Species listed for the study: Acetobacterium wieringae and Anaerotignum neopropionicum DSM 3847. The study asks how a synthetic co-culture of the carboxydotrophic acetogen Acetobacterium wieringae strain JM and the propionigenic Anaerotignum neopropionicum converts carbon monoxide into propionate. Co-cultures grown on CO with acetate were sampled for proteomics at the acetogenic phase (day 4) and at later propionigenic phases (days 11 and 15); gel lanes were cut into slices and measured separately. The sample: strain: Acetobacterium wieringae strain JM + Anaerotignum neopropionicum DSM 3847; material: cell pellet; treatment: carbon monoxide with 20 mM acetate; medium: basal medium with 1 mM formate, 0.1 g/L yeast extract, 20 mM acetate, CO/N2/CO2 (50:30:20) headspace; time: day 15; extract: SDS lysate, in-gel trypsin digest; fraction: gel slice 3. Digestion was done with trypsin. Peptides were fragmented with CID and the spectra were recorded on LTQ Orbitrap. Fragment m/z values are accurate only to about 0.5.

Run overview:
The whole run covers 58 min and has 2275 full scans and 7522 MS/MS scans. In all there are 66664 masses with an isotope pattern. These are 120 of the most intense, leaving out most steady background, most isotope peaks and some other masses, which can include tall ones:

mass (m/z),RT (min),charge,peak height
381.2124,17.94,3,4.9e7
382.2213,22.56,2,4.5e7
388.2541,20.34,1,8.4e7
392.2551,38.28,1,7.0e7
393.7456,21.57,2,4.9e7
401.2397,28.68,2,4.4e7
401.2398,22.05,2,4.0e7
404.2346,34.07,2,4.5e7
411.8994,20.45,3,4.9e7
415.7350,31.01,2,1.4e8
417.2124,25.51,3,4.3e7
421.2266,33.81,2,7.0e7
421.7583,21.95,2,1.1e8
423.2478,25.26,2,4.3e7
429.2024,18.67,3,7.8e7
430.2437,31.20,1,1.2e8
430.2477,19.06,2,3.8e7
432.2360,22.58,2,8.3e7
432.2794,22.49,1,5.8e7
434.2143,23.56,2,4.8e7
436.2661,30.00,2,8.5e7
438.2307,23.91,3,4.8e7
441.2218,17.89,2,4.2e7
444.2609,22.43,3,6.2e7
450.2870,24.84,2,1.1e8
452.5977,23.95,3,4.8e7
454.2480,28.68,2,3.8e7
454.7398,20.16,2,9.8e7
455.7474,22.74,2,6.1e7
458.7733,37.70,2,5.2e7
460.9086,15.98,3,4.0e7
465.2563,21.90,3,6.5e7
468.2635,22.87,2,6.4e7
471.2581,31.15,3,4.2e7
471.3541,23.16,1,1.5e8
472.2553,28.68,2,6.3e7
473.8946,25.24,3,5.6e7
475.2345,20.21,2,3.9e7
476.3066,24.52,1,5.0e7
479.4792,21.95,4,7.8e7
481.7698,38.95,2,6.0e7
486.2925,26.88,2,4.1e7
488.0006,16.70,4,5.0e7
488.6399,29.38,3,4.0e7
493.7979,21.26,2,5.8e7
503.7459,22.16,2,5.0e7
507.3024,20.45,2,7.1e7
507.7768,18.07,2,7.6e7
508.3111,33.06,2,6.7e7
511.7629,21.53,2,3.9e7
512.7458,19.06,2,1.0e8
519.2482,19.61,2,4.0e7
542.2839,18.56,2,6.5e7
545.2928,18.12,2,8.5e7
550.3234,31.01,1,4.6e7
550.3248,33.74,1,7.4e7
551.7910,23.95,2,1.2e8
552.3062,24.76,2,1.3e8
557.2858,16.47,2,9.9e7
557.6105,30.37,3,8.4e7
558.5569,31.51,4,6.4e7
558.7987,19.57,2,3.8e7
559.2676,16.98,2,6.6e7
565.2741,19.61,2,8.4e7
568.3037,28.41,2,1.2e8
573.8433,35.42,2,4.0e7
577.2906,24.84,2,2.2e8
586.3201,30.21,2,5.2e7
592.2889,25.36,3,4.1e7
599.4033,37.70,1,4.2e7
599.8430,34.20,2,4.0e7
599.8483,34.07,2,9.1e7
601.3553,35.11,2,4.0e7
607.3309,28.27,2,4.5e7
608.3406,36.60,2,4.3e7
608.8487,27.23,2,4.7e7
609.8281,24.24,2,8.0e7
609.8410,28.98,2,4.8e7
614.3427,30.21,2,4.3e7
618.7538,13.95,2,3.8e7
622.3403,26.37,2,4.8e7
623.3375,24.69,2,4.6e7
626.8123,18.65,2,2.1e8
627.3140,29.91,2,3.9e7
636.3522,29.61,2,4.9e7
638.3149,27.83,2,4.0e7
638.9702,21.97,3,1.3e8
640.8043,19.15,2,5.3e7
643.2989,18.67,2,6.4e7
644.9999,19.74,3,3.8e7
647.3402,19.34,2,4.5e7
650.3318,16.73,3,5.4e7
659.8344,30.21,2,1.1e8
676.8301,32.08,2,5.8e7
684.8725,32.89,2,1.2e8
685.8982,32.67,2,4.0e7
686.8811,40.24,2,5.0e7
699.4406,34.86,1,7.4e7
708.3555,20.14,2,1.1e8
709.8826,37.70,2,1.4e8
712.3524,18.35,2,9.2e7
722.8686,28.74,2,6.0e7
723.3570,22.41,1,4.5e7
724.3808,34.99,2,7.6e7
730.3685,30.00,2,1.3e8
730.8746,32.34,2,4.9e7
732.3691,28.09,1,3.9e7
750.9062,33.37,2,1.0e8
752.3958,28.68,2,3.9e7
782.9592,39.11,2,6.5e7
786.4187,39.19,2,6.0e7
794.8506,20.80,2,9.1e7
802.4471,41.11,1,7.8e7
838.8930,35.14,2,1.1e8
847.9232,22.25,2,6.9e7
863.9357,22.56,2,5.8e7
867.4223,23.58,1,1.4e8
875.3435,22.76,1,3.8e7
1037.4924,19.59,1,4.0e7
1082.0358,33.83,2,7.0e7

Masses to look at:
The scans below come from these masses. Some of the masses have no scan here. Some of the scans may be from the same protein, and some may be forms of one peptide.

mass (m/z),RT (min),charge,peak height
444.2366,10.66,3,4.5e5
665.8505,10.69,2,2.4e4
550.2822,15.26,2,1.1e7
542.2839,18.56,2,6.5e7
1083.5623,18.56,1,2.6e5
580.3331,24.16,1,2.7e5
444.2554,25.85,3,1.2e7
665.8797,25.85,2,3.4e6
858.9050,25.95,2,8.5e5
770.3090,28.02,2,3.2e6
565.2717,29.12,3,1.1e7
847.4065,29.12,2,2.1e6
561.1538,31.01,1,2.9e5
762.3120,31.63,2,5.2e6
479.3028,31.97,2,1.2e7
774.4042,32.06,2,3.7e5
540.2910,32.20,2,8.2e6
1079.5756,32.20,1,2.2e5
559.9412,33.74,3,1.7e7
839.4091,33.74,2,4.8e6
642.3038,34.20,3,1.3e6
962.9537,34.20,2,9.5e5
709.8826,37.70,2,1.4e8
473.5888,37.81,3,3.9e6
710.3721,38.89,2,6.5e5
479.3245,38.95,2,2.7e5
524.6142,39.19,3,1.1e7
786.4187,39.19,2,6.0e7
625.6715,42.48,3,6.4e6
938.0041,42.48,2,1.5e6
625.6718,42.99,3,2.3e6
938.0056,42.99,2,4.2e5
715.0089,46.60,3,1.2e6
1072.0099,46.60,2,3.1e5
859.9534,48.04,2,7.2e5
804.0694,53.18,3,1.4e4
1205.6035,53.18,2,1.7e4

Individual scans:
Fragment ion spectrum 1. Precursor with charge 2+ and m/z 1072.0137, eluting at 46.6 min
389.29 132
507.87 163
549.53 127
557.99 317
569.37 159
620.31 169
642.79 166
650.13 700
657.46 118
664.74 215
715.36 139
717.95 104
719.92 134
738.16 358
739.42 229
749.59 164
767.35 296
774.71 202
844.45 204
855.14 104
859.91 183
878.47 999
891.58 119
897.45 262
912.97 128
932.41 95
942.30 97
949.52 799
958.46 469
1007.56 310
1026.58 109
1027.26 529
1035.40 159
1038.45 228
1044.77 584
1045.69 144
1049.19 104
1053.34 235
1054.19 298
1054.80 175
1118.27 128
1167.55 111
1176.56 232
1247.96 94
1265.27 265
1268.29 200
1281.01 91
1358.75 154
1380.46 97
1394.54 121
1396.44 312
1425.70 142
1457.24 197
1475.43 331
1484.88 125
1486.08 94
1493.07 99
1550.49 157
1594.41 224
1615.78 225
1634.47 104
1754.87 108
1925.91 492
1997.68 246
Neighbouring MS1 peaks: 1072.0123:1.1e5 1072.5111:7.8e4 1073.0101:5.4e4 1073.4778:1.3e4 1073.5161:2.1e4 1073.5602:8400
Plausible peptides:
* AFLTEEALTSMAEVTC[Carbamidomethyl]GNAK	high
From: D-lactate dehydrogenase (ldhA, A0A136WBX3, Anaerotignum neopropionicum)
Interpreted peaks: 389.29 (y4), 650.13 (y6 +TC[Carbamidomethyl]), 878.47 (y8 +EV), 949.52 (y9 +A), 1167.55 (y11 +SM), 1268.29 (y12 +T), 1394.54 (b13), 1754.87 (b16 +VTC[Carbamidomethyl]), 1925.91 (b18 +GN), 932.41 (y9-NH3), 717.95 (y14-H2O^2), 958.46 (b9-H2O), 1176.56 (b11-H2O)

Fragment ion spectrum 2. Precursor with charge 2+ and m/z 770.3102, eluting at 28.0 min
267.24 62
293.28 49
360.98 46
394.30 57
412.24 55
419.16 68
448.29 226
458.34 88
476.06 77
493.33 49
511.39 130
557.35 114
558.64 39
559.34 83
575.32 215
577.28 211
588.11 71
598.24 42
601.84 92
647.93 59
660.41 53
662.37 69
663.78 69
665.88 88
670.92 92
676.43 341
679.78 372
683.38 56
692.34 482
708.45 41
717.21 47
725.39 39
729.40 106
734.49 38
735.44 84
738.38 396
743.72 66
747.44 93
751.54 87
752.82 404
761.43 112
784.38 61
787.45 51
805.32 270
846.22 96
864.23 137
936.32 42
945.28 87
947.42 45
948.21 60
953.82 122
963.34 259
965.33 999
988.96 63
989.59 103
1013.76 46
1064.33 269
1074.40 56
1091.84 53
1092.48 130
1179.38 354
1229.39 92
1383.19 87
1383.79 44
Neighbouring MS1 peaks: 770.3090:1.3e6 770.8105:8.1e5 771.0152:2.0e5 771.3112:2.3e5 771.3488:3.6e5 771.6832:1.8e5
Plausible peptides:
* GVGM[Oxidation]DVC[Carbamidomethyl]EVEHEY	very high
From: D-lactate dehydrogenase (ldhA, A0A136WBX3, Anaerotignum neopropionicum)
Interpreted peaks: 448.29 (y3 +HEY), 577.28 (y4 +E), 676.43 (y5 +V), 805.32 (y6 +E), 965.33 (y7 +C[Carbamidomethyl]), 1064.33 (y8 +V), 1179.38 (y9 +D), 663.78 (y10^2 +M[Oxidation]), 692.34 (y11^2 +G), 360.98 (b4), 476.06 (b5 +D), 575.32 (b6 +V), 735.44 (b7 +C[Carbamidomethyl]), 864.23 (b8 +E), 963.34 (b9 +V), 1092.48 (b10 +E), 1229.39 (b11 +H), 679.78 (b12^2 +E), 787.45 (y6-H2O), 947.42 (y7-H2O), 458.34 (b5-H2O), 557.35 (b6-H2O), 717.21 (b7-H2O), 846.22 (b8-H2O), 945.28 (b9-H2O), 1074.40 (b10-H2O), 761.43 (p-H2O^2)

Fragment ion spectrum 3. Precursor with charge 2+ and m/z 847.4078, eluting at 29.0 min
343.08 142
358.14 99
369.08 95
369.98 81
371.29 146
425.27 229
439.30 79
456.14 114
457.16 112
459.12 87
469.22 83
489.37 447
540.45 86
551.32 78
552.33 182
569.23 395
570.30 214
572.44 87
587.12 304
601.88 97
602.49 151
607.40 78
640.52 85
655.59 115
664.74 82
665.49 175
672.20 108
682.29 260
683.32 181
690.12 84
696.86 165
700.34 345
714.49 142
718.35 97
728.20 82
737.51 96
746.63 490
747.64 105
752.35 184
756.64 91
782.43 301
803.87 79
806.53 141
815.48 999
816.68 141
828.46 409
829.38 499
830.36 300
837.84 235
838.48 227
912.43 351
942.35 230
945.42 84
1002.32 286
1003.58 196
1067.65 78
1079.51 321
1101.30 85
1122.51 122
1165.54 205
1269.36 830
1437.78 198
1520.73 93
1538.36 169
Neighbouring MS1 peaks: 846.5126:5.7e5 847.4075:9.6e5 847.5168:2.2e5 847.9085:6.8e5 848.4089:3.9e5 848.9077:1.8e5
Plausible peptides:
* SDVISLHC[Carbamidomethyl]PLM[Oxidation]PATH	very high
From: D-lactate dehydrogenase (ldhA, A0A136WBX3, Anaerotignum neopropionicum)
Interpreted peaks: 425.27 (y4), 572.44 (y5 +M[Oxidation]), 782.43 (y7 +PL), 942.35 (y8 +C[Carbamidomethyl]), 1079.51 (y9 +H), 540.45 (y9^2), 640.52 (y11^2 +SL), 696.86 (y12^2 +I), 746.63 (y13^2 +V), 803.87 (y14^2 +D), 752.35 (b7), 912.43 (b8 +C[Carbamidomethyl]), 1122.51 (b10 +PL), 1437.78 (b13 +M[Oxidation]PA), 1520.73 (b14-H2O), 838.48 (p-H2O^2)

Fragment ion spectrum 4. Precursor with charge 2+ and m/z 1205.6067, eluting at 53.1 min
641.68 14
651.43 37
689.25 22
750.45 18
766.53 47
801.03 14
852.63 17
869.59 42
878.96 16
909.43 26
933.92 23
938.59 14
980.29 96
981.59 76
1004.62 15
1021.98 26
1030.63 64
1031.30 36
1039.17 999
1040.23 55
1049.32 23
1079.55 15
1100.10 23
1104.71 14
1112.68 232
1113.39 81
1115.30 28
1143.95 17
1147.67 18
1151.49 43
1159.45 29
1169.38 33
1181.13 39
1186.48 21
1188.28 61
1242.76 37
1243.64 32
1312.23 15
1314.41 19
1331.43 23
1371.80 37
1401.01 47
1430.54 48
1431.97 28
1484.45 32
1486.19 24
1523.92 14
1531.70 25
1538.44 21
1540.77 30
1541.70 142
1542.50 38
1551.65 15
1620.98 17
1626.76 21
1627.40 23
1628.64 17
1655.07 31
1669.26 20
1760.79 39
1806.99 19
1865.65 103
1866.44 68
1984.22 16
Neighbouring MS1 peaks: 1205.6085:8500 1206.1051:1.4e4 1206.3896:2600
Plausible peptides:
* DAFPNPNLGLEYVTLDELYAR	very high
From: D-lactate dehydrogenase (ldhA, A0A136WBX3, Anaerotignum neopropionicum)
Interpreted peaks: 651.43 (y5), 766.53 (y6 +D), 980.29 (y8 +TL), 1242.76 (y10 +YV), 1371.80 (y11 +E), 1541.70 (y13 +GL), 1655.07 (y14 +L), 1865.65 (y16 +PN), 1039.17 (y18^2 +PN), 1112.68 (y19^2 +F), 869.59 (b8), 1531.70 (b14), 909.43 (b9-NH3), 1151.49 (b11-NH3), 1626.76 (b15-H2O), 1243.64 (y10 13C), 1542.50 (y13 13C)

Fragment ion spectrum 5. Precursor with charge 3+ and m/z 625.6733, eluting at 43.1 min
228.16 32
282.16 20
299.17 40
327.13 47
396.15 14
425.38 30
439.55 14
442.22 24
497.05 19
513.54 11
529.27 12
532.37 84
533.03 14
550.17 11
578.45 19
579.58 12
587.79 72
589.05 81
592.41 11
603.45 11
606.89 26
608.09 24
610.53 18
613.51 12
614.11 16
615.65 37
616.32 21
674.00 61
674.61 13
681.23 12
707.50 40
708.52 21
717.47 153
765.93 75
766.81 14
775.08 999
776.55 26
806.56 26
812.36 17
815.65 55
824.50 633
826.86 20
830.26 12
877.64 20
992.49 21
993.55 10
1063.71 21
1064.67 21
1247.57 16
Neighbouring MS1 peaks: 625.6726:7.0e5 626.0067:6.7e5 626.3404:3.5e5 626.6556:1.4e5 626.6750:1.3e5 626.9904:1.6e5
Plausible peptides:
* GGLVDSVALADAVEAGKFR	very high
From: D-lactate dehydrogenase (ldhA, A0A136WBX3, Anaerotignum neopropionicum)
Interpreted peaks: 707.50 (y6), 806.56 (y7 +V), 992.49 (y9 +DA), 1063.71 (y10 +A), 532.37 (y10^2), 589.05 (y11^2 +L), 674.00 (y13^2 +VA), 717.47 (y14^2 +S), 775.08 (y15^2 +D), 824.50 (y16^2 +V), 587.79 (y17^3 +L), 606.89 (y18^3 +G), 228.16 (b3 +GGL), 327.13 (b4 +V), 442.22 (b5 +D), 765.93 (y15-H2O^2), 815.65 (y16-H2O^2), 299.17 (a4), 708.52 (y6 13C), 993.55 (y9 13C)

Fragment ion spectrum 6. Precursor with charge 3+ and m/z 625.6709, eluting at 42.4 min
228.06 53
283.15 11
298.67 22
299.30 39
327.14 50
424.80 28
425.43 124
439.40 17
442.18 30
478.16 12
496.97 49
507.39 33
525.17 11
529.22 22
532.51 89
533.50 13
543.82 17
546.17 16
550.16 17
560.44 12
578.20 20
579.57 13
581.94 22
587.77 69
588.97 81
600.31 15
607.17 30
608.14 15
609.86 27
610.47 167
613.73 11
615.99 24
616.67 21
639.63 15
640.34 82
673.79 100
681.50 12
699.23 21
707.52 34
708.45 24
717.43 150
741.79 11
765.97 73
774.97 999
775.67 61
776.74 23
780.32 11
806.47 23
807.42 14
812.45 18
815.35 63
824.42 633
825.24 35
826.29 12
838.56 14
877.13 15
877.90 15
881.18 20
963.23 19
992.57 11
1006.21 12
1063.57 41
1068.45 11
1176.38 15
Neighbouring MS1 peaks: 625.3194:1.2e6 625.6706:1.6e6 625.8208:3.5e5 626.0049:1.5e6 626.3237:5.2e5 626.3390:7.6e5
Same precursor as scan 5. Shared peaks include scan 5's y10, y10^2, y11^2, y13^2, y14^2, y15^2, y16^2 and y17^3.
Plausible peptides:
* GGLVDSVALADAVEAGKFR	very high
From: D-lactate dehydrogenase (ldhA, A0A136WBX3, Anaerotignum neopropionicum)
Interpreted peaks: 507.39 (y4), 707.52 (y6 +EA), 806.47 (y7 +V), 496.97 (y9^2 +DA), 1063.57 (y10 +A), 532.51 (y10^2), 588.97 (y11^2 +L), 673.79 (y13^2 +VA), 717.43 (y14^2 +S), 774.97 (y15^2 +D), 824.42 (y16^2 +V), 587.77 (y17^3 +L), 228.06 (b3 +GGL), 327.14 (b4 +V), 442.18 (b5 +D), 529.22 (b6 +S), 699.23 (b8 +VA), 765.97 (y15-H2O^2), 610.47 (b7-H2O), 640.34 (b14-H2O^2), 807.42 (y7 13C)

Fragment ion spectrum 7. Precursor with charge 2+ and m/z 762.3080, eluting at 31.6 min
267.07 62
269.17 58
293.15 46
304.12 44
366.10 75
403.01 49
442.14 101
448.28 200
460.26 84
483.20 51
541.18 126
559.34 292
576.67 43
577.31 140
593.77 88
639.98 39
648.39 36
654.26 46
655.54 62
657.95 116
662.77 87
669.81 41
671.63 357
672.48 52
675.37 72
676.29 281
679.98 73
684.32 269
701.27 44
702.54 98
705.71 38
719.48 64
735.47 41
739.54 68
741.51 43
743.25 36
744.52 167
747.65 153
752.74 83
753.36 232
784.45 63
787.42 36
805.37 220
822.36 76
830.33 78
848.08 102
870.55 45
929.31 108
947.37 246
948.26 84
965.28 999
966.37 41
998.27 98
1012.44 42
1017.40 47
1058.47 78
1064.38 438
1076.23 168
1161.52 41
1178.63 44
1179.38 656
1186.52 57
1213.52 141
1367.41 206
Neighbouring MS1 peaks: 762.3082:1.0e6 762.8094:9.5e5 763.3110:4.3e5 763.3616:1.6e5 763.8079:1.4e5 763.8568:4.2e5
Against scan 2, the neutral mass is about 16.00 Da lighter. The peaks in common include that scan's y3, y4, y5, y6, y7, y8 and y9. Shifted by that mass: that scan's b5 to 460.26, b6 to 559.34, b8 to 848.08, b9 to 947.37, b10 to 1076.23.
Plausible peptides:
* GVGMDVC[Carbamidomethyl]EVEHEY	very high
From: D-lactate dehydrogenase (ldhA, A0A136WBX3, Anaerotignum neopropionicum)
Interpreted peaks: 448.28 (y3 +HEY), 577.31 (y4 +E), 676.29 (y5 +V), 805.37 (y6 +E), 965.28 (y7 +C[Carbamidomethyl]), 483.20 (y7^2), 1064.38 (y8 +V), 1179.38 (y9 +D), 1367.41 (y11 +GM), 684.32 (y11^2), 460.26 (b5), 559.34 (b6 +V), 848.08 (b8 +C[Carbamidomethyl]E), 947.37 (b9 +V), 1076.23 (b10 +E), 1213.52 (b11 +H), 671.63 (b12^2 +E), 293.15 (y2-H2O), 787.42 (y6-H2O), 1161.52 (y9-H2O), 442.14 (b5-H2O), 541.18 (b6-H2O), 701.27 (b7-H2O), 830.33 (b8-H2O), 929.31 (b9-H2O), 1058.47 (b10-H2O), 753.36 (p-H2O^2), 948.26 (b9 13C), 966.37 (y7 13C)

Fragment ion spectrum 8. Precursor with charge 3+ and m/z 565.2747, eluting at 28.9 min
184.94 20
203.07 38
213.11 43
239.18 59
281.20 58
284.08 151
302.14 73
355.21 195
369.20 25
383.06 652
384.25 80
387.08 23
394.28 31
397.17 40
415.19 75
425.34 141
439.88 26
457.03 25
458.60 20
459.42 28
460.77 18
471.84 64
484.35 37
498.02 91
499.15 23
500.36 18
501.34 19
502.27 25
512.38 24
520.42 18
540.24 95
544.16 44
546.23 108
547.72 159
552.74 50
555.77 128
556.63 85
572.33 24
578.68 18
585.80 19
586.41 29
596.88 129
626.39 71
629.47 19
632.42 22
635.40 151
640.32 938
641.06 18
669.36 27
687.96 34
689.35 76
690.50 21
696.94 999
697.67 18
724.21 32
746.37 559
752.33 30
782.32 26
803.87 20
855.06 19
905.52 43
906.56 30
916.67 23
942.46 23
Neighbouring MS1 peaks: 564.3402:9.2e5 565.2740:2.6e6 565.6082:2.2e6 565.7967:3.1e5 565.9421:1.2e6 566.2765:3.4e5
Same neutral mass as scan 3, in a different charge state and at about the same time. The peaks in common include that scan's y5, y7, y8, y9^2, y11^2, y12^2, y13^2 and y14^2.
Plausible peptides:
* SDVISLHC[Carbamidomethyl]PLM[Oxidation]PATH	very high
From: D-lactate dehydrogenase (ldhA, A0A136WBX3, Anaerotignum neopropionicum)
Interpreted peaks: 425.34 (y4), 572.33 (y5 +M[Oxidation]), 782.32 (y7 +PL), 942.46 (y8 +C[Carbamidomethyl]), 471.84 (y8^2), 540.24 (y9^2 +H), 596.88 (y10^2 +L), 640.32 (y11^2 +S), 696.94 (y12^2 +I), 746.37 (y13^2 +V), 498.02 (y13^3), 803.87 (y14^2 +D), 203.07 (b2 +SD), 302.14 (b3 +V), 415.19 (b4 +I), 502.27 (b5 +S), 752.33 (b7 +LH), 635.40 (b11^2), 239.18 (y2-H2O), 284.08 (b3-H2O), 397.17 (b4-H2O)

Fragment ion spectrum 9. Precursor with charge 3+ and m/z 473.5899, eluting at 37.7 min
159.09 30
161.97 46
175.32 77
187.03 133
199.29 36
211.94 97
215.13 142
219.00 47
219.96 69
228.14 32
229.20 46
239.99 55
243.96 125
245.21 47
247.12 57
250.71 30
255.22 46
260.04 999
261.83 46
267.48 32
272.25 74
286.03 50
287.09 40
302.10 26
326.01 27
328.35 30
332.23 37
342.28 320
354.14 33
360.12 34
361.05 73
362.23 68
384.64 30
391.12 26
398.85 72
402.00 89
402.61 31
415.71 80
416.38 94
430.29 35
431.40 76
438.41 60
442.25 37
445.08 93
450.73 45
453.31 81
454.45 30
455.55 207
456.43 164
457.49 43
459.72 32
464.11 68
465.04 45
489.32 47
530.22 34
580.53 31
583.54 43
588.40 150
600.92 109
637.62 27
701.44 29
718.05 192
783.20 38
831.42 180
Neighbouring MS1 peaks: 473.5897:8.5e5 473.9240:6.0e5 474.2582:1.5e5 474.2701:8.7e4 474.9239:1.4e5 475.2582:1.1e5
Plausible peptides:
* AFLEGAELVNEVK	very high
From: D-lactate dehydrogenase (ldhA, A0A136WBX3, Anaerotignum neopropionicum)
Interpreted peaks: 489.32 (y4), 588.40 (y5 +V), 701.44 (y6 +L), 600.92 (y11^2), 219.00 (b2 +AF), 332.23 (b3 +L), 260.04 (b5^2 +EG), 831.42 (b8 +AEL), 342.28 (y6-H2O^2)

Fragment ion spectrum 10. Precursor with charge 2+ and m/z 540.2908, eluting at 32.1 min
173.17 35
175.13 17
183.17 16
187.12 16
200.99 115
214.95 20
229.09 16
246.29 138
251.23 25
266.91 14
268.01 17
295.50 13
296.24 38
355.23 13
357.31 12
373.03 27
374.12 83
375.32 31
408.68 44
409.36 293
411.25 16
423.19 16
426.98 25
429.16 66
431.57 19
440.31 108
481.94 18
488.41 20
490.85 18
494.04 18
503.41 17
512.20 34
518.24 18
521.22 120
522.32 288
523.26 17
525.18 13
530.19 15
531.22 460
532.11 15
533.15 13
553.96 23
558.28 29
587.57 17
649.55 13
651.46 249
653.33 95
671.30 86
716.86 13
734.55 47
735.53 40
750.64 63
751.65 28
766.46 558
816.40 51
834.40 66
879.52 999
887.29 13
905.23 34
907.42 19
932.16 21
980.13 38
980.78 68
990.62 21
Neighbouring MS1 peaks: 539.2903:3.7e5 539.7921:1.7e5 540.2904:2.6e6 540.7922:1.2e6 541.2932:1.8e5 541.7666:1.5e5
Against scan 4, this peptide measures about 1330.63 Da lighter. Recurring here: scan 4's y5 and y6. Moved by the same mass: scan 4's b14 to 200.99 (b2 here).
Plausible peptides:
* VTLDELYAR	very high
From: D-lactate dehydrogenase (ldhA, A0A136WBX3, Anaerotignum neopropionicum)
Interpreted peaks: 246.29 (y2 +AR), 409.36 (y3 +Y), 522.32 (y4 +L), 651.46 (y5 +E), 766.46 (y6 +D), 879.52 (y7 +L), 440.31 (y7^2), 200.99 (b2 +VT), 429.16 (b4 +LD), 558.28 (b5 +E), 671.30 (b6 +L), 834.40 (b7 +Y), 296.24 (b3-H2O), 653.33 (b6-H2O), 816.40 (b7-H2O), 173.17 (a2), 531.22 (p-H2O^2), 523.26 (y4 13C)

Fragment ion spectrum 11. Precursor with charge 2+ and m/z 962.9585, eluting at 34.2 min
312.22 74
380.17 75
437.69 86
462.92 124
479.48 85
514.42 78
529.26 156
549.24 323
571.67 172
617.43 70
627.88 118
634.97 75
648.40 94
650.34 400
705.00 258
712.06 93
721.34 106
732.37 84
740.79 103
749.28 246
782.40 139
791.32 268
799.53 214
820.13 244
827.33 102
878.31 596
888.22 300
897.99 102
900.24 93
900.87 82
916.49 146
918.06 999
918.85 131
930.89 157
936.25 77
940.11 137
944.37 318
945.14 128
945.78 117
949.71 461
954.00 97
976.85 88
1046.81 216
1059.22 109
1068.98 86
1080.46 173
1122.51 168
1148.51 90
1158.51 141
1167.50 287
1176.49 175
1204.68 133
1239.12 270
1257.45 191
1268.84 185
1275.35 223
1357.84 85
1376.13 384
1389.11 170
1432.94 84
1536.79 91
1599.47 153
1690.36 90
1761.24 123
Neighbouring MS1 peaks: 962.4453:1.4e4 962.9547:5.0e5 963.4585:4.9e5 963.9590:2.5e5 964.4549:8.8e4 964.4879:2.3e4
Relative to scan 1, the neutral mass is about 218.11 Da lighter. Shared peaks include scan 1's y6, y8, y9 and y11. Moved by the same mass: scan 1's b13 to 1176.49 (b11 here), b16 to 1536.79 (b14 here).
Plausible peptides:
* LTEEALTSMAEVTC[Carbamidomethyl]GNAK	very high
From: D-lactate dehydrogenase (ldhA, A0A136WBX3, Anaerotignum neopropionicum)
Interpreted peaks: 549.24 (y5), 650.34 (y6 +T), 749.28 (y7 +V), 878.31 (y8 +E), 949.71 (y9 +A), 1080.46 (y10 +M), 1167.50 (y11 +S), 634.97 (y12^2 +T), 791.32 (y15^2 +EAL), 1176.49 (b11), 1536.79 (b14 +VTC[Carbamidomethyl]), 732.37 (y7-NH3), 827.33 (b8-H2O), 1158.51 (b11-H2O), 1257.45 (b12-H2O), 1148.51 (a11), 954.00 (p-H2O^2)

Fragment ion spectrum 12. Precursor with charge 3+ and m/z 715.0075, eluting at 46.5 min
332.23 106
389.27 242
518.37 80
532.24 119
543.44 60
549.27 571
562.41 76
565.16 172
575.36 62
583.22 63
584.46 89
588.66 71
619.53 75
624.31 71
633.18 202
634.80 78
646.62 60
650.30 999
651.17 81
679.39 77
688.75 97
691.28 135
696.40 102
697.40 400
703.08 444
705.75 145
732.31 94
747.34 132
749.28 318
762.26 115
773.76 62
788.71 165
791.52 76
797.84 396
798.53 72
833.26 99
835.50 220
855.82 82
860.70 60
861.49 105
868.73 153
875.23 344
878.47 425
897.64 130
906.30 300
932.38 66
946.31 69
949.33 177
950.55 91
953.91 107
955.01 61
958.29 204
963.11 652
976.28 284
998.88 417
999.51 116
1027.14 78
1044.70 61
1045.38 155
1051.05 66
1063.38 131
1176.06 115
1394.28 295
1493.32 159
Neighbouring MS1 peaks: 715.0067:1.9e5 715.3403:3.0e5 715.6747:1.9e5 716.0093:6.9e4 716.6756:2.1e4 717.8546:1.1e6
The same neutral mass as scan 1, at another charge and at about the same time. Shared peaks include that scan's y4, y6, y8 and y9.
Plausible peptides:
* AFLTEEALTSMAEVTC[Carbamidomethyl]GNAK	very high
From: D-lactate dehydrogenase (ldhA, A0A136WBX3, Anaerotignum neopropionicum)
Interpreted peaks: 389.27 (y4), 549.27 (y5 +C[Carbamidomethyl]), 650.30 (y6 +T), 749.28 (y7 +V), 878.47 (y8 +E), 949.33 (y9 +A), 584.46 (y11^2 +SM), 634.80 (y12^2 +T), 791.52 (y15^2 +EAL), 855.82 (y16^2 +E), 963.11 (y18^2 +LT), 562.41 (b5), 762.26 (b7 +EA), 875.23 (b8 +L), 976.28 (b9 +T), 1063.38 (b10 +S), 747.34 (b14^2), 797.84 (b15^2 +T), 998.88 (b19^2), 732.31 (y7-NH3), 932.38 (y9-NH3), 575.36 (y11-H2O^2), 953.91 (y18-H2O^2), 958.29 (b9-H2O), 1045.38 (b10-H2O), 588.66 (b11-H2O^2), 624.31 (b12-H2O^2), 688.75 (b13-H2O^2), 788.71 (b15-H2O^2), 868.73 (b16-H2O^2), 332.23 (y3 or b3), 633.18 (b12^2 or y6-NH3), 691.28 (b6 or y13^2), 906.30 (y17^2 or b17^2), 651.17 (y6 13C)

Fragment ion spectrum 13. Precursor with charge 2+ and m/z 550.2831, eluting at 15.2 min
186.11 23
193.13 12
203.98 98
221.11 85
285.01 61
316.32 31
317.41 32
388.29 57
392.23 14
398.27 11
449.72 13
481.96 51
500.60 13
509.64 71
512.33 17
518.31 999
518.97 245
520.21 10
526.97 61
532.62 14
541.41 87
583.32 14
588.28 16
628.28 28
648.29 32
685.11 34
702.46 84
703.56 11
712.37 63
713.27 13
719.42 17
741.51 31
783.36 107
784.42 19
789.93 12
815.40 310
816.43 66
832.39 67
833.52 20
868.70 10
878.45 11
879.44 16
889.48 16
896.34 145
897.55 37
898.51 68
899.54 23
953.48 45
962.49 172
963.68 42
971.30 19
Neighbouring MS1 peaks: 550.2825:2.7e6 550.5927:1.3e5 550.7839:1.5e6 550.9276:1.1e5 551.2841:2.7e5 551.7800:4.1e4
Plausible peptides:
* HM[Oxidation]INAEAIGK	very high
From: D-lactate dehydrogenase (ldhA, A0A136WBX3, Anaerotignum neopropionicum)
Interpreted peaks: 203.98 (y2 +GK), 317.41 (y3 +I), 388.29 (y4 +A), 702.46 (y7 +NAE), 815.40 (y8 +I), 962.49 (y9 +M[Oxidation]), 481.96 (y9^2), 285.01 (b2 +HM[Oxidation]), 712.37 (b6), 783.36 (b7 +A), 896.34 (b8 +I), 953.48 (b9 +G), 186.11 (y2-H2O), 541.41 (p-H2O^2), 703.56 (y7 13C), 713.27 (b6 13C), 784.42 (b7 13C), 816.43 (y8 13C), 963.68 (y9 13C)

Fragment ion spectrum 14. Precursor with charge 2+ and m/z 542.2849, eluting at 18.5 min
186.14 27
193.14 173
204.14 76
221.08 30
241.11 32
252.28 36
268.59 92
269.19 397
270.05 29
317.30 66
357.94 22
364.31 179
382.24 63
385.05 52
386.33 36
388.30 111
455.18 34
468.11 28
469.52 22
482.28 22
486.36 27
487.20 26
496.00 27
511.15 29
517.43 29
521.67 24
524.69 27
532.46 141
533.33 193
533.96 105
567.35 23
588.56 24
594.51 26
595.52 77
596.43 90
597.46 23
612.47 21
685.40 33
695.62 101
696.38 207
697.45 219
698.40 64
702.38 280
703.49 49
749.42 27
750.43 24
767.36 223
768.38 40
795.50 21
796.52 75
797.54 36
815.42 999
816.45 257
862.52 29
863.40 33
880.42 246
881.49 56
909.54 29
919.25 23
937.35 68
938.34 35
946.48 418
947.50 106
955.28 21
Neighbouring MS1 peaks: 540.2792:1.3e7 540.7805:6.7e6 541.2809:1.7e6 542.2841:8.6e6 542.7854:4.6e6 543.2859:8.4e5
Relative to scan 13, the neutral mass is about 16.00 Da lighter. The peaks in common include that scan's y2, y3, y4, y7 and y8. Shifted by that mass: scan 13's b2 to 269.19, b6 to 696.38, b7 to 767.36, b8 to 880.42, y9 to 946.48.
Plausible peptides:
* HMINAEAIGK	very high
From: D-lactate dehydrogenase (ldhA, A0A136WBX3, Anaerotignum neopropionicum)
Interpreted peaks: 204.14 (y2 +GK), 317.30 (y3 +I), 388.30 (y4 +A), 702.38 (y7 +NAE), 815.42 (y8 +I), 946.48 (y9 +M), 269.19 (b2 +HM), 382.24 (b3 +I), 567.35 (b5 +NA), 696.38 (b6 +E), 767.36 (b7 +A), 880.42 (b8 +I), 186.14 (y2-H2O), 685.40 (y7-NH3), 364.31 (b3-H2O), 749.42 (b7-H2O), 862.52 (b8-H2O), 863.40 (b8-NH3), 241.11 (a2), 533.33 (p-H2O^2), 703.49 (y7 13C), 768.38 (b7 13C), 816.45 (y8 13C), 881.49 (b8 13C), 947.50 (y9 13C)

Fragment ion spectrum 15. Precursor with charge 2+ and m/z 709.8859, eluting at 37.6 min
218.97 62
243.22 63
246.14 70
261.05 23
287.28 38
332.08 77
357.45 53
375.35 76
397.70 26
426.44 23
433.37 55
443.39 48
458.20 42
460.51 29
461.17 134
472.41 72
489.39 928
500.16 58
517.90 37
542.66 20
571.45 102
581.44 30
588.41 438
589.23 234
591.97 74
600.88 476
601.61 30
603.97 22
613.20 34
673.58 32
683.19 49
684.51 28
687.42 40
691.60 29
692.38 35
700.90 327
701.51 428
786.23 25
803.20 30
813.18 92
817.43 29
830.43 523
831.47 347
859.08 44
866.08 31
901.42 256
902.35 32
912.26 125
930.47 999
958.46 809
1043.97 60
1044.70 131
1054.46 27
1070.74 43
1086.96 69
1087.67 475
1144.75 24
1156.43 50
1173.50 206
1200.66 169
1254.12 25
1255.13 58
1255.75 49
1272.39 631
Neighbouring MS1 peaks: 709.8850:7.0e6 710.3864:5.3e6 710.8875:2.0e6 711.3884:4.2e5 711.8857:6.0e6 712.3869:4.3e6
The same neutral mass as scan 9, at another charge and at about the same time. Recurring here: that scan's b2, b3, y4, y5 and y11^2.
Plausible peptides:
* AFLEGAELVNEVK	very high
From: D-lactate dehydrogenase (ldhA, A0A136WBX3, Anaerotignum neopropionicum)
Interpreted peaks: 246.14 (y2 +VK), 375.35 (y3 +E), 489.39 (y4 +N), 588.41 (y5 +V), 830.43 (y7 +EL), 901.42 (y8 +A), 958.46 (y9 +G), 1087.67 (y10 +E), 1200.66 (y11 +L), 600.88 (y11^2), 218.97 (b2 +AF), 332.08 (b3 +L), 461.17 (b4 +E), 930.47 (b9), 1044.70 (b10 +N), 1173.50 (b11 +E), 1272.39 (b12 +V), 684.51 (y6-NH3), 500.16 (b5-H2O), 912.26 (b9-H2O), 1156.43 (b11-NH3), 571.45 (b6-H2O or y5-NH3), 813.18 (b8-H2O or y7-NH3), 700.90 (p-H2O^2), 902.35 (y8 13C)

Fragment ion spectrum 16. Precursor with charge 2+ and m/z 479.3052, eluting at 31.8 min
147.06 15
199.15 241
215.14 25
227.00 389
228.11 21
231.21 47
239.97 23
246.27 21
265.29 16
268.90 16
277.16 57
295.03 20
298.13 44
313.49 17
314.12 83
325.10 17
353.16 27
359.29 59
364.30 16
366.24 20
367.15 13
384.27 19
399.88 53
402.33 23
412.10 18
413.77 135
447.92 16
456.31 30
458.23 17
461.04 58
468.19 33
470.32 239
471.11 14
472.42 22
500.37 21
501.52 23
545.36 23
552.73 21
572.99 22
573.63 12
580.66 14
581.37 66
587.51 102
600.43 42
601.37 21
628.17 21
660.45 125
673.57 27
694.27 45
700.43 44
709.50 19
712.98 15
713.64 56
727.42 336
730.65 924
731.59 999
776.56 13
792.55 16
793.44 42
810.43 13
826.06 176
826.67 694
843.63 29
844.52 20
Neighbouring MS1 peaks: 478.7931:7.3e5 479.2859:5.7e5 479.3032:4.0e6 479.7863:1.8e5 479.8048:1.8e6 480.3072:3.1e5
Plausible peptides:
* LLASDKVVL	very high
From: D-lactate dehydrogenase (ldhA, A0A136WBX3, Anaerotignum neopropionicum)
Interpreted peaks: 231.21 (y2 +VL), 660.45 (y6), 731.59 (y7 +A), 366.24 (y7^2), 227.00 (b2 +LL), 298.13 (b3 +A), 500.37 (b5 +SD), 727.42 (b7 +KV), 826.67 (b8 +V), 199.15 (a2), 600.43 (a6), 413.77 (b8^2 or y8-H2O^2), 470.32 (p-H2O^2)

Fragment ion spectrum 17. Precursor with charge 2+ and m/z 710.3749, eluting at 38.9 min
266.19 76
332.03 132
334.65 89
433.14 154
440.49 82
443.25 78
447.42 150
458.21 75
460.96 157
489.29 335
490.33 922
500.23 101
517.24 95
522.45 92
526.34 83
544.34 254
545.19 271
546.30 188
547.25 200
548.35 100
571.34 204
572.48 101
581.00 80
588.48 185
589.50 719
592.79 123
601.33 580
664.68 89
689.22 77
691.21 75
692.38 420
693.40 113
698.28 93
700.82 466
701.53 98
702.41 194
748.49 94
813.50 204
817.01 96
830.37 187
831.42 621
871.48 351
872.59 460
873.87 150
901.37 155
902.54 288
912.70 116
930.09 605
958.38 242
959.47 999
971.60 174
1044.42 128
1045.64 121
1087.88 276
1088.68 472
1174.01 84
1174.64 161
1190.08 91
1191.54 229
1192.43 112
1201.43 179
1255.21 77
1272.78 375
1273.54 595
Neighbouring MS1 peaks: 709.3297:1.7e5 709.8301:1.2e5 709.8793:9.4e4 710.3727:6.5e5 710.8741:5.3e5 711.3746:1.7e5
Plausible peptides:
* AFLEGAELVN[Deamidated]EVK	high
From: D-lactate dehydrogenase (ldhA, A0A136WBX3, Anaerotignum neopropionicum)
Interpreted peaks: 490.33 (y4), 702.41 (y6 +LV), 831.42 (y7 +E), 902.54 (y8 +A), 959.47 (y9 +G), 1088.68 (y10 +E), 1201.43 (y11 +L), 601.33 (y11^2), 332.03 (b3 +AFL), 1174.64 (b11), 1273.54 (b12 +V), 443.25 (b4-H2O), 500.23 (b5-H2O), 433.14 (a4), 571.34 (b6-H2O or y5-H2O), 589.50 (y5 or b6), 813.50 (b8-H2O or y7-H2O), 701.53 (p-H2O^2)

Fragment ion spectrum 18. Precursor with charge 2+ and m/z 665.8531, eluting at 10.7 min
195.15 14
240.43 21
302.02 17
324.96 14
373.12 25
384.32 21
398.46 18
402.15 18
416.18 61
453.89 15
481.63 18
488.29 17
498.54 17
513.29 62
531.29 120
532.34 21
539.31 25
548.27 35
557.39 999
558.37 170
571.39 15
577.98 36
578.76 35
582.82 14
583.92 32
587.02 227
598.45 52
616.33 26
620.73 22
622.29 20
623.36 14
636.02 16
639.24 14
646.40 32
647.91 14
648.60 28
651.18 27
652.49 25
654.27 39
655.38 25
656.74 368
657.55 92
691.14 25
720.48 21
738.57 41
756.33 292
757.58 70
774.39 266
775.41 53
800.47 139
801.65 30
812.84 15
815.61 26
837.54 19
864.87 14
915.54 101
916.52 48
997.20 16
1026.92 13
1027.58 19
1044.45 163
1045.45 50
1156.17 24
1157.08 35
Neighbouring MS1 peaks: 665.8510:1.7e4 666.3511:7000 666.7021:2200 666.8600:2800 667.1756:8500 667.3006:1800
Plausible peptides:
* SAKEDKDPTLAR	very high
From: D-lactate dehydrogenase (ldhA, A0A136WBX3, Anaerotignum neopropionicum)
Interpreted peaks: 557.39 (y5), 800.47 (y7 +KD), 915.54 (y8 +D), 1044.45 (y9 +E), 587.02 (y10^2 +K), 622.29 (y11^2 +A), 416.18 (b4), 531.29 (b5 +D), 774.39 (b7 +KD), 539.31 (y5-H2O), 513.29 (b5-H2O), 756.33 (b7-H2O), 656.74 (p-H2O^2), 532.34 (b5 13C), 558.37 (y5 13C), 775.41 (b7 13C), 801.65 (y7 13C), 916.52 (y8 13C), 1045.45 (y9 13C)

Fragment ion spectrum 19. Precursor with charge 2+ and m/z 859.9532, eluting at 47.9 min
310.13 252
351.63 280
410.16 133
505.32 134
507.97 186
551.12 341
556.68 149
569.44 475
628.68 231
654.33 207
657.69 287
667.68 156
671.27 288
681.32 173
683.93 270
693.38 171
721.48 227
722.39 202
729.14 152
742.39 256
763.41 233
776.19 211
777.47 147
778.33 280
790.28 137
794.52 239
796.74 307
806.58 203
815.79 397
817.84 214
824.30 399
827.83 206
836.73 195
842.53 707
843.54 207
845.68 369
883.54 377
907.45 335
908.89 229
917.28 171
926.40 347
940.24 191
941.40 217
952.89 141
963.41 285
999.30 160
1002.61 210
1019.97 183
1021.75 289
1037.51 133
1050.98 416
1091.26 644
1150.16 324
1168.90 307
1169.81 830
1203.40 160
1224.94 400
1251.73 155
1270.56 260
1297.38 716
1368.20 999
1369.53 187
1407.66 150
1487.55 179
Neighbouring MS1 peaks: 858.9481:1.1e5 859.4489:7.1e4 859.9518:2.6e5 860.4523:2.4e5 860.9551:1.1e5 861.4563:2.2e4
Plausible peptides:
* GGLVDSVALADAVEAGKF	low
From: D-lactate dehydrogenase (ldhA, A0A136WBX3, Anaerotignum neopropionicum), if the peptide is right
Interpreted peaks: 551.12 (y5), 721.48 (y7 +AV), 907.45 (y9 +AD), 1091.26 (y11 +AL), 883.54 (b10), 777.47 (b17^2), 1002.61 (y10-H2O), 681.32 (b8-H2O), 794.52 (b9-H2O), 1407.66 (b16-H2O), 671.27 (a8)

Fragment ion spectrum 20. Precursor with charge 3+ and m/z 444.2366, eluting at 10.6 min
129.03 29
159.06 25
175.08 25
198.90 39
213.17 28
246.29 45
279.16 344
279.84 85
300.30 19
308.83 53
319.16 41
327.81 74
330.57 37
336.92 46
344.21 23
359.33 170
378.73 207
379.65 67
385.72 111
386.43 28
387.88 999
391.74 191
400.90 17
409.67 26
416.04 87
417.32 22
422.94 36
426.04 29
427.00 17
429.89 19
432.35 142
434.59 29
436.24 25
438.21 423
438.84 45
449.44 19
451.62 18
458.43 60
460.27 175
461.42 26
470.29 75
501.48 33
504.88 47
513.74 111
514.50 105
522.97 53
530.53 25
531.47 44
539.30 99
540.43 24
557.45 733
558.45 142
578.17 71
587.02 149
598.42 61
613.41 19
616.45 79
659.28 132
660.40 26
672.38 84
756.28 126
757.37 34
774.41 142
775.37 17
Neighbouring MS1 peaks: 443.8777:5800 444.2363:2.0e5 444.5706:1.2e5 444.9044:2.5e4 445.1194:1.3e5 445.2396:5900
Same neutral mass as scan 18, at another charge and at about the same time. The peaks in common include scan 18's b4, b7, y5 and y10^2.
Plausible peptides:
* SAKEDKDPTLAR	very high
From: D-lactate dehydrogenase (ldhA, A0A136WBX3, Anaerotignum neopropionicum)
Interpreted peaks: 175.08 (y1 +R), 246.29 (y2 +A), 359.33 (y3 +L), 460.27 (y4 +T), 557.45 (y5 +P), 279.16 (y5^2), 672.38 (y6 +D), 336.92 (y6^2), 458.43 (y8^2 +DK), 522.97 (y9^2 +E), 587.02 (y10^2 +K), 159.06 (b2 +SA), 416.04 (b4 +KE), 659.28 (b6 +DK), 774.41 (b7 +D), 387.88 (b7^2), 436.24 (b8^2 +P), 539.30 (y5-H2O), 513.74 (y9-H2O^2), 756.28 (b7-H2O), 378.73 (b7-H2O^2), 391.74 (y10^3 or y7-H2O^2), 438.21 (p-H2O^3), 461.42 (y4 13C), 540.43 (y5-H2O 13C), 558.45 (y5 13C), 660.40 (b6 13C), 775.37 (b7 13C)

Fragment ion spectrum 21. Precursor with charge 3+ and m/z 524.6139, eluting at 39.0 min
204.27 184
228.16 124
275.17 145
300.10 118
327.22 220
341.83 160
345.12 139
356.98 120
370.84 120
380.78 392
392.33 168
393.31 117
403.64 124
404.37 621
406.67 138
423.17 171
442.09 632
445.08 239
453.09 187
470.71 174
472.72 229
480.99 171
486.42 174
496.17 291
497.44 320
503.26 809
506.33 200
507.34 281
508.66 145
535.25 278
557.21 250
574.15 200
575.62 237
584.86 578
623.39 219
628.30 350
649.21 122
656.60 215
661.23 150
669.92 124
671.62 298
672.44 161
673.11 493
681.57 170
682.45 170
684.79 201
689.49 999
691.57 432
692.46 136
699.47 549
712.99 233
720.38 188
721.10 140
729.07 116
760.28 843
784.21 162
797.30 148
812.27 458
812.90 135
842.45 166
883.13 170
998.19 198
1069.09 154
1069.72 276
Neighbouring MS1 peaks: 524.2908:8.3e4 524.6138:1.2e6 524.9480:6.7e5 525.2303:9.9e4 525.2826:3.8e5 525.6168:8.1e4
Compared with scan 6, the neutral mass is about 303.17 Da lighter. The peaks in common include that scan's b3, b4 and b8. Moved by the same mass, divided by the ion's charge: scan 6's y4 to 204.27 (y2 here), y6 to 404.37 (y4 here), y7 to 503.26 (y5 here), y10 to 760.28 (y8 here), y10^2 to 380.78 (y8^2 here).
Plausible peptides:
* GGLVDSVALADAVEAGK	very high
From: D-lactate dehydrogenase (ldhA, A0A136WBX3, Anaerotignum neopropionicum)
Interpreted peaks: 204.27 (y2 +GK), 275.17 (y3 +A), 404.37 (y4 +E), 503.26 (y5 +V), 574.15 (y6 +A), 689.49 (y7 +D), 760.28 (y8 +A), 380.78 (y8^2), 472.72 (y10^2 +AL), 623.39 (y13^2 +DSV), 673.11 (y14^2 +V), 228.16 (b3 +GGL), 327.22 (b4 +V), 628.30 (b7 +DSV), 699.47 (b8 +A), 812.27 (b9 +L), 406.67 (b9^2), 1069.72 (b12 +ADA), 535.25 (b12^2), 584.86 (b13^2 +V), 684.79 (b15^2 +EA), 442.09 (b5 or b10^2)

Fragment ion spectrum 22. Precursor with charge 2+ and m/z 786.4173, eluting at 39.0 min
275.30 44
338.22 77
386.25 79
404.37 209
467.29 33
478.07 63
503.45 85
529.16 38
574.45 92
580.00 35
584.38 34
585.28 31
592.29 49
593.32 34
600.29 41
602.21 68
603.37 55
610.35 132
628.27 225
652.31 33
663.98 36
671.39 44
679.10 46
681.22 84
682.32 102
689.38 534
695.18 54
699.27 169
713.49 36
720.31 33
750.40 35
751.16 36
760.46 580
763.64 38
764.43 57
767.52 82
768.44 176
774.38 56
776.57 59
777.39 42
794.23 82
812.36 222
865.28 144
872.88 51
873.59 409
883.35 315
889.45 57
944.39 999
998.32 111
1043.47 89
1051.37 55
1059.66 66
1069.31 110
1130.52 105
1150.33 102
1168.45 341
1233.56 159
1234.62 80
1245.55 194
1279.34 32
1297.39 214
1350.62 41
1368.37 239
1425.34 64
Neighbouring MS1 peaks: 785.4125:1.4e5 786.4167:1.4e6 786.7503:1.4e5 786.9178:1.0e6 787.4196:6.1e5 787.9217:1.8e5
Same neutral mass as scan 21, in a different charge state and at about the same time. The peaks in common include that scan's b9, b12, y3, y4, y5, y6, y7 and y8.
Plausible peptides:
* GGLVDSVALADAVEAGK	very high
From: D-lactate dehydrogenase (ldhA, A0A136WBX3, Anaerotignum neopropionicum)
Interpreted peaks: 275.30 (y3 +AGK), 404.37 (y4 +E), 503.45 (y5 +V), 574.45 (y6 +A), 689.38 (y7 +D), 760.46 (y8 +A), 873.59 (y9 +L), 944.39 (y10 +A), 1043.47 (y11 +V), 1130.52 (y12 +S), 1245.55 (y13 +D), 529.16 (b6), 628.27 (b7 +V), 699.27 (b8 +A), 812.36 (b9 +L), 883.35 (b10 +A), 998.32 (b11 +D), 1069.31 (b12 +A), 1168.45 (b13 +V), 1297.39 (b14 +E), 1368.37 (b15 +A), 386.25 (y4-H2O), 610.35 (b7-H2O), 681.22 (b8-H2O), 794.23 (b9-H2O), 865.28 (b10-H2O), 1051.37 (b12-H2O), 1150.33 (b13-H2O), 1350.62 (b15-H2O), 600.29 (a7)

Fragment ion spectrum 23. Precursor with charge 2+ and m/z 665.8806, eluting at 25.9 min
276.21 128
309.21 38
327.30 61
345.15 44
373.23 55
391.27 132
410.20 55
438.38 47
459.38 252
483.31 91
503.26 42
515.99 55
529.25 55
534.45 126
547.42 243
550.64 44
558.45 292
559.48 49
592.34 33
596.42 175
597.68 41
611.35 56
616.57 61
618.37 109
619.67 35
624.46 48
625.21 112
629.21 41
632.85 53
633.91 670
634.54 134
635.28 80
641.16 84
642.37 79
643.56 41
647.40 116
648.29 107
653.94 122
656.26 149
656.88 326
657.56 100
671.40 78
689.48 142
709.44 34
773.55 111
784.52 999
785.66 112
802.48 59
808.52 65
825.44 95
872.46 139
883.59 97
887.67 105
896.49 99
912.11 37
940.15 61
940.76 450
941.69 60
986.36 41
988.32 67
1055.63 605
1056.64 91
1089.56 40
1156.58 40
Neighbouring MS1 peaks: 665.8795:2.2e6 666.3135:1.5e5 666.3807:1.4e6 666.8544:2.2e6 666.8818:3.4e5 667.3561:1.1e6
Plausible peptides:
* M[Oxidation]KDGVILVNVAR	very high
From: D-lactate dehydrogenase (ldhA, A0A136WBX3, Anaerotignum neopropionicum)
Interpreted peaks: 459.38 (y4), 558.45 (y5 +V), 784.52 (y7 +IL), 883.59 (y8 +V), 940.76 (y9 +G), 1055.63 (y10 +D), 276.21 (b2 +M[Oxidation]K), 391.27 (b3 +D), 547.42 (b5 +GV), 773.55 (b7 +IL), 872.46 (b8 +V), 327.30 (y3-H2O), 373.23 (b3-H2O), 529.25 (b5-H2O), 656.88 (p-H2O^2), 559.48 (y5 13C), 785.66 (y7 13C), 941.69 (y9 13C), 1056.64 (y10 13C)

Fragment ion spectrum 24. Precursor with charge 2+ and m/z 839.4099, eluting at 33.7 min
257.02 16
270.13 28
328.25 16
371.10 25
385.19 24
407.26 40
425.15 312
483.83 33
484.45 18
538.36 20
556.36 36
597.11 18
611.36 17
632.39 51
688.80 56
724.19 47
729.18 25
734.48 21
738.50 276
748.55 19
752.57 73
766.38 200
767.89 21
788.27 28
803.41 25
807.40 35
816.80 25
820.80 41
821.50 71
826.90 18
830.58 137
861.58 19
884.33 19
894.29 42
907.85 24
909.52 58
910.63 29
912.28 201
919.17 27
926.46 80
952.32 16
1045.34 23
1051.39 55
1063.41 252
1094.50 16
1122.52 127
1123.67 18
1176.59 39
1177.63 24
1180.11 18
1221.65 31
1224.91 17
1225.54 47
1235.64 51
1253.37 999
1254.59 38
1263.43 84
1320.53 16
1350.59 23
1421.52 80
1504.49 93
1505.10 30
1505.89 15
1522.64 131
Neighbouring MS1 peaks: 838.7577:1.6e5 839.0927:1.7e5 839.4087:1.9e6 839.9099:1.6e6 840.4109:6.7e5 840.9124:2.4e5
Compared with scan 3, the neutral mass is about 16.00 Da lighter. Shared peaks include scan 3's b8, b10 and y4. Shifted by that mass: scan 3's b13 to 1421.52, y5 to 556.36, y7 to 766.38, y8 to 926.46, y9 to 1063.41.
Plausible peptides:
* SDVISLHC[Carbamidomethyl]PLMPATH	very high
From: D-lactate dehydrogenase (ldhA, A0A136WBX3, Anaerotignum neopropionicum)
Interpreted peaks: 257.02 (y2 +TH), 425.15 (y4 +PA), 556.36 (y5 +M), 766.38 (y7 +PL), 926.46 (y8 +C[Carbamidomethyl]), 1063.41 (y9 +H), 1176.59 (y10 +L), 1263.43 (y11 +S), 632.39 (y11^2), 688.80 (y12^2 +I), 738.50 (y13^2 +V), 912.28 (b8), 1122.52 (b10 +PL), 1253.37 (b11 +M), 1350.59 (b12 +P), 1421.52 (b13 +A), 1522.64 (b14 +T), 407.26 (y4-H2O), 1045.34 (y9-H2O), 734.48 (b7-H2O), 894.29 (b8-H2O), 1235.64 (b11-H2O), 1504.49 (b14-H2O), 1225.54 (a11), 830.58 (p-H2O^2), 1123.67 (b10 13C), 1177.63 (y10 13C)

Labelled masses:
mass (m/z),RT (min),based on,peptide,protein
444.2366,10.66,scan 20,SAKEDKDPTLAR,ldhA
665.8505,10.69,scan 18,SAKEDKDPTLAR,ldhA
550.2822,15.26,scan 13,HM[Oxidation]INAEAIGK,ldhA
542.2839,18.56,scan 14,HMINAEAIGK,ldhA
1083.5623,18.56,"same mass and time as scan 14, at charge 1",HMINAEAIGK,ldhA
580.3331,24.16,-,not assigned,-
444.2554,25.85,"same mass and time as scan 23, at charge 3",M[Oxidation]KDGVILVNVAR,ldhA
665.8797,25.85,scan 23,M[Oxidation]KDGVILVNVAR,ldhA
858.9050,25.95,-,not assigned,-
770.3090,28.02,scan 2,GVGM[Oxidation]DVC[Carbamidomethyl]EVEHEY,ldhA
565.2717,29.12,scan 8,SDVISLHC[Carbamidomethyl]PLM[Oxidation]PATH,ldhA
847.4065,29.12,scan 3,SDVISLHC[Carbamidomethyl]PLM[Oxidation]PATH,ldhA
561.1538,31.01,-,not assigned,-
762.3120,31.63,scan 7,GVGMDVC[Carbamidomethyl]EVEHEY,ldhA
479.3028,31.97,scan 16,LLASDKVVL,ldhA
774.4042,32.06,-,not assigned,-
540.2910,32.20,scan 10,VTLDELYAR,ldhA
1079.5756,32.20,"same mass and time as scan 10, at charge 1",VTLDELYAR,ldhA
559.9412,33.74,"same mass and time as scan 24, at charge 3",SDVISLHC[Carbamidomethyl]PLMPATH,ldhA
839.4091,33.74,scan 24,SDVISLHC[Carbamidomethyl]PLMPATH,ldhA
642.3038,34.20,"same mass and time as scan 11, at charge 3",LTEEALTSMAEVTC[Carbamidomethyl]GNAK,ldhA
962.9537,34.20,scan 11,LTEEALTSMAEVTC[Carbamidomethyl]GNAK,ldhA
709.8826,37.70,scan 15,AFLEGAELVNEVK,ldhA
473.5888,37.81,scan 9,AFLEGAELVNEVK,ldhA
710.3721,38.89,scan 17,AFLEGAELVN[Deamidated]EVK,ldhA
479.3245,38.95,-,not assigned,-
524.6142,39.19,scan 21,GGLVDSVALADAVEAGK,ldhA
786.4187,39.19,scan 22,GGLVDSVALADAVEAGK,ldhA
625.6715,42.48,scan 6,GGLVDSVALADAVEAGKFR,ldhA
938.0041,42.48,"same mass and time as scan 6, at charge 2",GGLVDSVALADAVEAGKFR,ldhA
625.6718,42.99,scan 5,GGLVDSVALADAVEAGKFR,ldhA
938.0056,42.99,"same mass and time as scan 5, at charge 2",GGLVDSVALADAVEAGKFR,ldhA
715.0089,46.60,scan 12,AFLTEEALTSMAEVTC[Carbamidomethyl]GNAK,ldhA
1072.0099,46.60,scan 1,AFLTEEALTSMAEVTC[Carbamidomethyl]GNAK,ldhA
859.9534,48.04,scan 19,GGLVDSVALADAVEAGKF (uncertain),"ldhA, if the peptide is right"
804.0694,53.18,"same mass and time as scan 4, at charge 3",DAFPNPNLGLEYVTLDELYAR,ldhA
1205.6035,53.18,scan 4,DAFPNPNLGLEYVTLDELYAR,ldhA

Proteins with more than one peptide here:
- Scans 1, 2, 3, 4, 5, 6, 7, 8, 9, 10, 11, 12, 13, 14, 15, 16, 17, 18, 20, 21, 22, 23 and 24: 13 peptides of D-lactate dehydrogenase (ldhA, A0A136WBX3, Anaerotignum neopropionicum). These scans cover residues 174-263, 269-289 and 294-326 of its 326 residues. Scan 19 may belong here too.